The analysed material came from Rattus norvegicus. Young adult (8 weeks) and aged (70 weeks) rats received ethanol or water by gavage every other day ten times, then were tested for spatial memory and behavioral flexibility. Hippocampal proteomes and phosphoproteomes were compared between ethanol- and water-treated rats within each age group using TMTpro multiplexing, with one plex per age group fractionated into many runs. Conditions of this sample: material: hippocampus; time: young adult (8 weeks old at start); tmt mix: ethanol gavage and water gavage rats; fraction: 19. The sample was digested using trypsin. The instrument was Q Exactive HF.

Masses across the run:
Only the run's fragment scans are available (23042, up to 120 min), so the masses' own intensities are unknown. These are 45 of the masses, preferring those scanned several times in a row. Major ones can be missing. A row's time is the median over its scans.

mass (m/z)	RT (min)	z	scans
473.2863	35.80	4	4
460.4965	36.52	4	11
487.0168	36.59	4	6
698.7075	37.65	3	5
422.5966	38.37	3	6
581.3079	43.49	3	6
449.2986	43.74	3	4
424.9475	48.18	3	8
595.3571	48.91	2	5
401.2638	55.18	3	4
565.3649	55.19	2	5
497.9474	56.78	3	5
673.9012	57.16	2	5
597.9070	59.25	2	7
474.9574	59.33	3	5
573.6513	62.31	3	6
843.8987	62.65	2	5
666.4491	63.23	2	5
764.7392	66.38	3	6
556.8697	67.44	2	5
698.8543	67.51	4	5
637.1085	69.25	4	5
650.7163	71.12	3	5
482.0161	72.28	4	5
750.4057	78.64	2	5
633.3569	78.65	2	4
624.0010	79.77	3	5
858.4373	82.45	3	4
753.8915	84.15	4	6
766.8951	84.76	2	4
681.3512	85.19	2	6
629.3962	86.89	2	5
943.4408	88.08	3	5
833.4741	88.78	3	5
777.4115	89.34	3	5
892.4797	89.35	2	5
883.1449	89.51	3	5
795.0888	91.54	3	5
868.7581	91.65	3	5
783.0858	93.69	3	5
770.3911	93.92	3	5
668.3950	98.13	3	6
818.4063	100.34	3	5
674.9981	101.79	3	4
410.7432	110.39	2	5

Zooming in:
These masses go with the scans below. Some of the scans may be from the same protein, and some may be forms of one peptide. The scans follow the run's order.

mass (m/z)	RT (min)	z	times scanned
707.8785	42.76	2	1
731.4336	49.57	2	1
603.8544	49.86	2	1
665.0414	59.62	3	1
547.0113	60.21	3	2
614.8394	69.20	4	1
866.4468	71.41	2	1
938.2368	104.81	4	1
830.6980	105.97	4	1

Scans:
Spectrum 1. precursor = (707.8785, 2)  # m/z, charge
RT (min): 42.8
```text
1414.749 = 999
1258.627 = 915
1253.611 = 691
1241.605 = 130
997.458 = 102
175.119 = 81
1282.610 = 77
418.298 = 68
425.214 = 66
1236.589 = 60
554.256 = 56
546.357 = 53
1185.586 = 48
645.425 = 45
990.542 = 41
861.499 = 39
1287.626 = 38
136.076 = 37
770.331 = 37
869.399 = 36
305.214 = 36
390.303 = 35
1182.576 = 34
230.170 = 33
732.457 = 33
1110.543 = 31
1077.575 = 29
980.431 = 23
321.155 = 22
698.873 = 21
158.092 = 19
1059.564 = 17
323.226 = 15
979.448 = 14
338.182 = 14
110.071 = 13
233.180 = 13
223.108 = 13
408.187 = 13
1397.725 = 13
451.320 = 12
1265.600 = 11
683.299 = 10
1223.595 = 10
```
Fragment assignments: Imm-Y (136.076), y1-17 (158.092), y1 (175.119), tag ion (305.214), y2-17 (321.155), y2 (338.182), a1 (390.303), y3-17 (408.187), b1 (418.298), y3 (425.214), b2 (546.357), y4 (554.256), b3 (645.425), y5 (683.299), precursor-18^2 (698.873), b4 (732.457), y6 (770.331), b5 (861.499), y7 (869.399), y8-18 (979.448), y8-17 (980.431), b6 (990.542), y8 (997.458), b7-18 (1059.564), b7 (1077.575), precursor (1414.749)
Peptide: (tmtpro)-IQVSEESYR
Reliability: confident
Other candidates: none
From: Adenylate cyclase type 9 (Adcy9, M0R5U4)

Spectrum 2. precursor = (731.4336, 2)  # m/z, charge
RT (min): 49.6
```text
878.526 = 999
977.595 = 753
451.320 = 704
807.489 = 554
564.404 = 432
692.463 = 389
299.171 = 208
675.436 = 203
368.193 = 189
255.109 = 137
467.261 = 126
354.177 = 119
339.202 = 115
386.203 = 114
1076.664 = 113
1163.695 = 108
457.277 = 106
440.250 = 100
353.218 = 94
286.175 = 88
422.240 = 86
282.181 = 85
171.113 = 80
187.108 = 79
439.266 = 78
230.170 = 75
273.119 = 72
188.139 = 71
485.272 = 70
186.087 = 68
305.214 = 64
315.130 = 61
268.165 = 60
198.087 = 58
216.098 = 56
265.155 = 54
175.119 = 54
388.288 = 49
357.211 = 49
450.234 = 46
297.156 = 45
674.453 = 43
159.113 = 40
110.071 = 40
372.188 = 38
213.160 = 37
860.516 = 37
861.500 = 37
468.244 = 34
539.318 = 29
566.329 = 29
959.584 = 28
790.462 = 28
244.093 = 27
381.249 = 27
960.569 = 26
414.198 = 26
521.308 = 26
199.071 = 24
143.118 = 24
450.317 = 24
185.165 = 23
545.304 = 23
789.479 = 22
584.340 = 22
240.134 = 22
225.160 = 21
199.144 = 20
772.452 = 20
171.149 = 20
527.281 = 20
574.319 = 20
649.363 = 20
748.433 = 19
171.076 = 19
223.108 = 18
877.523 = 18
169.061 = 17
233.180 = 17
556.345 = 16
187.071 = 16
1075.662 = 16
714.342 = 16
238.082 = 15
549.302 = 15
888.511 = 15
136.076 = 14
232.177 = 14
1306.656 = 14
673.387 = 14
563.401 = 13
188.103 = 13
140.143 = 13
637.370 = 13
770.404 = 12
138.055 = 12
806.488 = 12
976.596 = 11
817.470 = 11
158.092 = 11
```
Fragment assignments: a2 (143.118), GQ-28 internal (158.092), SV-28 internal (159.113), b2 (171.113), VV-28 internal (171.149), GQ internal (186.087), AD internal (187.071), SV internal (187.108), QS-28 internal (188.103), QS-18 internal (198.087), VV internal (199.144), QS internal (216.098), DQ internal (244.093), GQS-18 internal (255.109), SVV-18 internal (268.165), GQS internal (273.119), SVV internal (286.175), b3 (299.171), tag ion (305.214), ADQ internal (315.130), SVVA internal (357.211), b4-18 (368.193), GQSV internal (372.188), b4 (386.203), VADQ internal (414.198), y1 (451.320), a5 (457.277), b5-18 (467.261), b5-17 (468.244), b5 (485.272), a6 (556.345), y2 (564.404), b6-18 (566.329), b6 (584.340), b7-18 (637.370), y3-18 (674.453), y3-17 (675.436), y3 (692.463), b8 (770.404), y4-18 (789.479), y4-17 (790.462), y4 (807.489), y5-18 (860.516), y5-17 (861.500), y5 (878.526), y6-18 (959.584), y6-17 (960.569), y6 (977.595), y7 (1076.664), y8 (1163.695)
Peptide: LGQSVVADQLK(tmtpro)
Reliability: confident
Other candidates: none
From: Adenylate cyclase type 9 (Adcy9, M0R5U4)

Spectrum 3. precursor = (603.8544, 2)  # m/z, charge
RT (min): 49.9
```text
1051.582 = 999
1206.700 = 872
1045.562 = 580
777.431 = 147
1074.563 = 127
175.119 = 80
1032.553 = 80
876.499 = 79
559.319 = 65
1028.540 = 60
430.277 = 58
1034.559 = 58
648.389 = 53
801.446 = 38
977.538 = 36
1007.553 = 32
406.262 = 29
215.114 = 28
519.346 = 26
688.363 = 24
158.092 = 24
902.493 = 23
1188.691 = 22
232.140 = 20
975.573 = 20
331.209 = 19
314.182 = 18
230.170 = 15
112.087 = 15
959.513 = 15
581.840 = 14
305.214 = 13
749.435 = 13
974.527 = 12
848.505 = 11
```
Fragment assignments: Imm-R-17 (112.087), y1-17 (158.092), y1 (175.119), y2-17 (215.114), y2 (232.140), tag ion (305.214), y3-17 (314.182), y3 (331.209), b1 (406.262), y4 (430.277), b2 (519.346), y5 (559.319), b3 (648.389), y6 (688.363), a4 (749.435), b4 (777.431), y7 (801.446), a5 (848.505), b5 (876.499), b6 (975.573), precursor (1206.700)
Peptide: (tmtpro)-TIEEVVGR
Reliability: confident
Other candidates: none
From: Aldehyde dehydrogenase, mitochondrial (Aldh2, P11884)

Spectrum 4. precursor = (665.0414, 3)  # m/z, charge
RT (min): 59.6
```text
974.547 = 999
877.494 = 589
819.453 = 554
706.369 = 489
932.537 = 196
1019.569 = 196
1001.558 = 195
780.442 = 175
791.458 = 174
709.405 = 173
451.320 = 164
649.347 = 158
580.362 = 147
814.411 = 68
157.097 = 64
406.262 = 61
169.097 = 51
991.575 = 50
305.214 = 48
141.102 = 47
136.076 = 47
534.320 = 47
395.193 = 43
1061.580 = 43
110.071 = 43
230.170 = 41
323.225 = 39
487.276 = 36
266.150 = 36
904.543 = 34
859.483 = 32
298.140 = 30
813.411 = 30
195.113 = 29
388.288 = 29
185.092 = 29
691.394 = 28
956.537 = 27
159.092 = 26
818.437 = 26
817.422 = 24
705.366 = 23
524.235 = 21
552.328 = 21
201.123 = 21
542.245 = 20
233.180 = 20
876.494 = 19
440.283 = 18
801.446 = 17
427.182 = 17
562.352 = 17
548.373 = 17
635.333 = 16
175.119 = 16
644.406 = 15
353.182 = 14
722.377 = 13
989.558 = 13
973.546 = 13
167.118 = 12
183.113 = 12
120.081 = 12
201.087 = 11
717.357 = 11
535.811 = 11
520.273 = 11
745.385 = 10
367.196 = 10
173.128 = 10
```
Fragment assignments: PA-28 internal (141.102), SP-28 internal (157.097), PP-28 internal (167.118), PA internal (169.097), LS-28 internal (173.128), LS-18 internal (183.113), SP internal (185.092), PP internal (195.113), AE internal (201.087), LS internal (201.123), PPA internal (266.150), PAE internal (298.140), tag ion (305.214), SPPA internal (353.182), PPAE internal (395.193), b1 (406.262), PAEE internal (427.182), y1 (451.320), PPAEE internal (524.235), b2 (534.320), y2-18 (562.352), y2 (580.362), b3 (649.347), y3-18 (691.394), b4 (706.369), y3 (709.405), y4 (780.442), a5 (791.458), b5-18 (801.446), b5 (819.453), y5-18 (859.483), y5 (877.494), a6 (904.543), b6 (932.537), y6-18 (956.537), y6 (974.547), a7 (991.575), b7-18 (1001.558), b7 (1019.569), y7 (1061.580)
Peptide: (tmtpro)-TQN(deam)GLLSPPAEEK(tmtpro)
Reliability: confident
Other candidates: none
From: Adenylate cyclase type 9 (Adcy9, M0R5U4)

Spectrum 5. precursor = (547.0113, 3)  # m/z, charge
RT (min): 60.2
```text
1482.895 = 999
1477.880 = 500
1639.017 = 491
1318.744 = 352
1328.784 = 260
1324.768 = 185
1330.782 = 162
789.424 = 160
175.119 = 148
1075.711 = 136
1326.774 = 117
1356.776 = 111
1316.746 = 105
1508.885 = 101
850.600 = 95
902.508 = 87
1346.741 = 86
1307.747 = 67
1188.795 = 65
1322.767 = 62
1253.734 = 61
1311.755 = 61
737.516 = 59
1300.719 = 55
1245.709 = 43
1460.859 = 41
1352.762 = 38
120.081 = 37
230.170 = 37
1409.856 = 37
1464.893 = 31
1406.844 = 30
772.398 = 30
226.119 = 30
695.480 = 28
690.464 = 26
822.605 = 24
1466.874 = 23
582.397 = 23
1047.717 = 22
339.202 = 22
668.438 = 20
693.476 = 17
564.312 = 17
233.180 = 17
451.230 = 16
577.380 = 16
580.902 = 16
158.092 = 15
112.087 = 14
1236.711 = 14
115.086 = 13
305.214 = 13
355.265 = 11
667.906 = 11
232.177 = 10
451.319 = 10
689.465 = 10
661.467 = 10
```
Fragment assignments: Imm-R-17 (112.087), Imm-F (120.081), y1-17 (158.092), y1 (175.119), y3^2 (226.119), tag ion (305.214), y3 (451.230), y4 (564.312), b6^2 (668.438), b1 (737.516), y6-17 (772.398), y6 (789.424), a2 (822.605), b2 (850.600), y7 (902.508), a4 (1047.717), b4 (1075.711), b5 (1188.795), b7 (1464.893), precursor (1639.017)
Peptide: (tmtpro)-K(tmtpro)LPQLFER
Reliability: confident
Other candidates: none
From: Adenylate cyclase type 9 (Adcy9, M0R5U4)

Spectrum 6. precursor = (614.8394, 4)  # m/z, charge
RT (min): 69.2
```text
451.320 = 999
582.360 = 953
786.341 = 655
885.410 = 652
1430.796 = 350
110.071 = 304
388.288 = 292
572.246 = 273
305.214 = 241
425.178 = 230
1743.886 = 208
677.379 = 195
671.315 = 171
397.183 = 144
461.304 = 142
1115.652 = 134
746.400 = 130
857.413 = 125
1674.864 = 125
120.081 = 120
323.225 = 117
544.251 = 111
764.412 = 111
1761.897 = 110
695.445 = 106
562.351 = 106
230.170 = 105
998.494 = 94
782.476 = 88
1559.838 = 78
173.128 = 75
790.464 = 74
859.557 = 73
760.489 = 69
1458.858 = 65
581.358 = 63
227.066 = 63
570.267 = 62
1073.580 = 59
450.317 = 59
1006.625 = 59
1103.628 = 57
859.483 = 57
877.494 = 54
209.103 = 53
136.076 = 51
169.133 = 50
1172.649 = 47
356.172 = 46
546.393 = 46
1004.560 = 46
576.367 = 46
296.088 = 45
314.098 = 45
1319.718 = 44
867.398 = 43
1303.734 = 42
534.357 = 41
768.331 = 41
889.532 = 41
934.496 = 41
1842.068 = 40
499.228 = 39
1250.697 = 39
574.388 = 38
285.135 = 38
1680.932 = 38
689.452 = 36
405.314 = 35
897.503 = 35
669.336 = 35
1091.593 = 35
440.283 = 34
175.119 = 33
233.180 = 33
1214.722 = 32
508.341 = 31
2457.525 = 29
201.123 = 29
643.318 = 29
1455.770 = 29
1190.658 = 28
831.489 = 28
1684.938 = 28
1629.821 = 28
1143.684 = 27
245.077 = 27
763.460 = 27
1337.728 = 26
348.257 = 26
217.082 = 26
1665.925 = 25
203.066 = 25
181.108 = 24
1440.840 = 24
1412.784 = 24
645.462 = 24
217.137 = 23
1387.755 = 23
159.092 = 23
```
Fragment assignments: Imm-H (110.071), Imm-F (120.081), SL-28 internal (173.128), AH-28 internal (181.108), SL internal (201.123), DS internal (203.066), AH internal (209.103), b2 (217.082), ED-18 internal (227.066), ED internal (245.077), HF internal (285.135), tag ion (305.214), AHF internal (356.172), a4 (397.183), b4 (425.178), y1 (451.320), HFVD internal (499.228), K(tmtpro)E-28 internal (534.357), a5 (544.251), IK(tmtpro) internal (546.393), K(tmtpro)E internal (562.351), b5 (572.246), y2 (582.360), a6 (643.318), VIK(tmtpro) internal (645.462), b6 (671.315), K(tmtpro)ED internal (677.379), y3 (695.445), DVIK(tmtpro) internal (760.489), K(tmtpro)EDS internal (764.412), b7-18 (768.331), y4 (782.476), b7 (786.341), IK(tmtpro)ED internal (790.464), a8 (857.413), b8-18 (867.398), b8 (885.410), y5 (897.503), b9 (998.494), b10-18 (1412.784), b10 (1430.796), y7-18 (1440.840), y7 (1458.858), b11 (1559.838), b12 (1674.864), b13-18 (1743.886), b13 (1761.897)
Peptide: TDAHFVDVIK(tmtpro)EDSLMK(tmtpro)
Reliability: confident
Other candidates: none
From: Adenylate cyclase type 9 (Adcy9, M0R5U4)

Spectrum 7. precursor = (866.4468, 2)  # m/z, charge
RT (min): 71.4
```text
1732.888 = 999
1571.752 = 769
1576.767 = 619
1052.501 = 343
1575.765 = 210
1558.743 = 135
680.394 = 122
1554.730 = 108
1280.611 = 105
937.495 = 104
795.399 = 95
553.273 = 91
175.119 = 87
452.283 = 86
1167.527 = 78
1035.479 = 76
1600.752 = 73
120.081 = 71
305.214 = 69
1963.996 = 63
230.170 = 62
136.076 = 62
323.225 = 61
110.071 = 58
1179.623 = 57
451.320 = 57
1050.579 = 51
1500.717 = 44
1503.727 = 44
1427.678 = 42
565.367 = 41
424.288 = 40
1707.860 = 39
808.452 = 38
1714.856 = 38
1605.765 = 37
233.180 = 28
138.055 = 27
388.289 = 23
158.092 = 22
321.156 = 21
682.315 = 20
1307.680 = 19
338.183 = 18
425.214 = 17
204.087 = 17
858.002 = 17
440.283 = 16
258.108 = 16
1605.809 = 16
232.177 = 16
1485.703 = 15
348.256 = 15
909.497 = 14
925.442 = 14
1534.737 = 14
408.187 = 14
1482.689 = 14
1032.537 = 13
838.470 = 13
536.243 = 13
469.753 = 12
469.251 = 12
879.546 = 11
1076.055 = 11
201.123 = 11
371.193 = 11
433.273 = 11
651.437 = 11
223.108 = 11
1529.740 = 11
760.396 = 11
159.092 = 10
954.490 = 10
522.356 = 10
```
Fragment assignments: Imm-F (120.081), Imm-Y (136.076), y1-17 (158.092), y1 (175.119), tag ion (305.214), y2-17 (321.156), y2 (338.183), QEL internal (371.193), y3-17 (408.187), a1 (424.288), y3 (425.214), b1 (452.283), y4-17 (536.243), y4 (553.273), b2 (565.367), b3 (680.394), y5 (682.315), y6 (795.399), b4 (808.452), a5 (909.497), b5 (937.495), y8-17 (1035.479), b6 (1050.579), y8 (1052.501), y9 (1167.527), b7 (1179.623), y10 (1280.611), b8 (1307.680)
Peptide: (tmtpro)-FLDQELEQSYR
Reliability: confident
Other candidates: none
From: Adenylate cyclase type 9 (Adcy9, M0R5U4)

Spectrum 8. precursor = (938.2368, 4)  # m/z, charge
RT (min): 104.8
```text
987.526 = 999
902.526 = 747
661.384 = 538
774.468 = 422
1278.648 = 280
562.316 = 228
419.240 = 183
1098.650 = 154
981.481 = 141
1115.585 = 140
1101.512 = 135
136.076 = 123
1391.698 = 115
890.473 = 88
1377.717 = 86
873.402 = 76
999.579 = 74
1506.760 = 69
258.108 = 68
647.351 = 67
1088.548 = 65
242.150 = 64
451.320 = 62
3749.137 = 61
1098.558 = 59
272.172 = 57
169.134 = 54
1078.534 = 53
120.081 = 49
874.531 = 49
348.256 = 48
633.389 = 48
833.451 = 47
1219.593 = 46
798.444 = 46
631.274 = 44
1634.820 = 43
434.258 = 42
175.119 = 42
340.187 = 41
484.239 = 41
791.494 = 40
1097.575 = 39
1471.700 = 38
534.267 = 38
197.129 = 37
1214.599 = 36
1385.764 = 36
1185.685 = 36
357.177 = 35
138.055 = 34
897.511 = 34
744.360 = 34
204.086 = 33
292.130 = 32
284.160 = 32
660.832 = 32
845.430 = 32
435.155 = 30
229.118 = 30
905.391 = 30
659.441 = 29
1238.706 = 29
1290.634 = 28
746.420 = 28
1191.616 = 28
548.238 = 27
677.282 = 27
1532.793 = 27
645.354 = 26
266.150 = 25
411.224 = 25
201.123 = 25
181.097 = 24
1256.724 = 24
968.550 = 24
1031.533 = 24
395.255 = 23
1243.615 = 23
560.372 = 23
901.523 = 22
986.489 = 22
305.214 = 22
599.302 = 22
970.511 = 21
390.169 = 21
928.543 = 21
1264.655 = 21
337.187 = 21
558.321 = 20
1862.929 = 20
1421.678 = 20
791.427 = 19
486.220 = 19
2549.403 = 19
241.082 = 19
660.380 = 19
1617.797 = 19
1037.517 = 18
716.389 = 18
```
Fragment assignments: Imm-F (120.081), Imm-Y (136.076), PV-28 internal (169.134), y1 (175.119), PV internal (197.129), LD-28 internal (201.123), LD internal (229.118), LQ internal (242.150), QE internal (258.108), PVS-18 internal (266.150), y2 (272.172), PVS internal (284.160), YQ internal (292.130), tag ion (305.214), DIQ internal (357.177), EM(ox)L internal (390.169), y3 (419.240), b1 (434.258), SAEM(ox) internal (435.155), PVSAE internal (484.239), DIQE internal (486.220), y4 (534.267), b2 (562.316), PVSAEM(ox) internal (631.274), a3 (633.389), y5 (647.351), b3 (661.384), y6 (746.420), b4 (774.468), y7 (833.451), a5 (874.531), y8 (890.473), b5 (902.526), y9 (987.526), b6 (999.579), y10-18 (1097.575), y10-17 (1098.558), b7 (1098.650), y10 (1115.585), b8 (1185.685), b9-18 (1238.706), b9 (1256.724), y11 (1278.648), y12 (1377.717), b10 (1385.764), y13 (1506.760), b11 (1532.793), y14-17 (1617.797), y14 (1634.820), y16 (1862.929)
Peptide: (tmtpro)-EQVLQPVSAEM(ox)LELDIQEVYQPGSVLDFPR
Reliability: confident
Other candidates: none
From: Guanine nucleotide-binding protein-like 1 (Gnl1, Q6MG06)

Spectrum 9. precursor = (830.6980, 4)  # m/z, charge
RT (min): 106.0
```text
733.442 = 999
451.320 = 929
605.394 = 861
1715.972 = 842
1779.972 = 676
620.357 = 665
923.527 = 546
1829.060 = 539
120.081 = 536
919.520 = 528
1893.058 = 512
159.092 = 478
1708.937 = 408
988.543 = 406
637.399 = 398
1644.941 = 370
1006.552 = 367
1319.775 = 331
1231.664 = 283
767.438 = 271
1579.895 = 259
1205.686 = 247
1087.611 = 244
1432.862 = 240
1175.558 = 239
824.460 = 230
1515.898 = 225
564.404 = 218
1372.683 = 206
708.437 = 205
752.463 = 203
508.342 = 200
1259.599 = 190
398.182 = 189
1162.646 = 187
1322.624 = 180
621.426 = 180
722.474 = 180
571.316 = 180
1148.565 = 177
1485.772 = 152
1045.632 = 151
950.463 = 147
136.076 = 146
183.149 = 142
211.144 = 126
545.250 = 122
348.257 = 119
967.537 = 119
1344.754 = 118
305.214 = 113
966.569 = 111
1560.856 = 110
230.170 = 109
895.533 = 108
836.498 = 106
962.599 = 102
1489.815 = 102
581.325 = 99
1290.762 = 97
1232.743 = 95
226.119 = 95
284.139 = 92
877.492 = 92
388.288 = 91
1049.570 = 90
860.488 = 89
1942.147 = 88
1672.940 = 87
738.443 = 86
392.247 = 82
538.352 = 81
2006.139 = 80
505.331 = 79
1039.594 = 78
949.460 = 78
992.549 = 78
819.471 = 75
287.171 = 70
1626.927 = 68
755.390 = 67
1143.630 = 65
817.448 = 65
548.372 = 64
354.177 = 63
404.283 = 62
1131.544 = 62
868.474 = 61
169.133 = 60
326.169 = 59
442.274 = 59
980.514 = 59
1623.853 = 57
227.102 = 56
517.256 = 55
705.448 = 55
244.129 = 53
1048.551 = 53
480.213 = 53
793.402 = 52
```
Fragment assignments: Imm-F (120.081), Imm-W (159.092), tag ion (305.214), EPV internal (326.169), PWN internal (398.182), b1 (442.274), y1 (451.320), PWNF internal (545.250), b2 (571.316), y2 (637.399), y3 (708.437), PWNFPL internal (755.390), b4 (767.438), y4-17 (819.471), b5 (824.460), y4 (836.498), a6 (895.533), b6 (923.527), y5 (967.537), b8 (1131.544), b9 (1259.599), y8 (1290.762), b10 (1372.683), b11 (1485.772)
Peptide: (tmtpro)-HEPVGVC(triox)GQIIPWNFPLLMQAWK(tmtpro)
Reliability: fairly confident
Other candidates: none
From: Aldehyde dehydrogenase, mitochondrial (Aldh2, P11884)

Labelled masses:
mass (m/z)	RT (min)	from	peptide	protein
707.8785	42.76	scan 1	(tmtpro)-IQVSEESYR	Adcy9
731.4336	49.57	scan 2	LGQSVVADQLK(tmtpro)	Adcy9
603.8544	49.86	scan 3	(tmtpro)-TIEEVVGR	Aldh2
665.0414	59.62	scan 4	(tmtpro)-TQN(deam)GLLSPPAEEK(tmtpro)	Adcy9
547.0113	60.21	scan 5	(tmtpro)-K(tmtpro)LPQLFER	Adcy9
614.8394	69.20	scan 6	TDAHFVDVIK(tmtpro)EDSLMK(tmtpro)	Adcy9
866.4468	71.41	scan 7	(tmtpro)-FLDQELEQSYR	Adcy9
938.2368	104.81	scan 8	(tmtpro)-EQVLQPVSAEM(ox)LELDIQEVYQPGSVLDFPR	Gnl1
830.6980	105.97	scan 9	(tmtpro)-HEPVGVC(triox)GQIIPWNFPLLMQAWK(tmtpro)	Aldh2

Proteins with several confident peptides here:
- Scans 1, 2, 4, 5, 6 and 7: 6 peptides of Adenylate cyclase type 9 (Adcy9, M0R5U4). These scans cover residues 78-85, 554-564, 691-703, 743-758, 773-783 and 1226-1234 of its 1373 residues.
- Scans 3 and 9: 2 peptides of Aldehyde dehydrogenase, mitochondrial (Aldh2, P11884). These scans cover residues 175-197 and 431-438 of its 519 residues.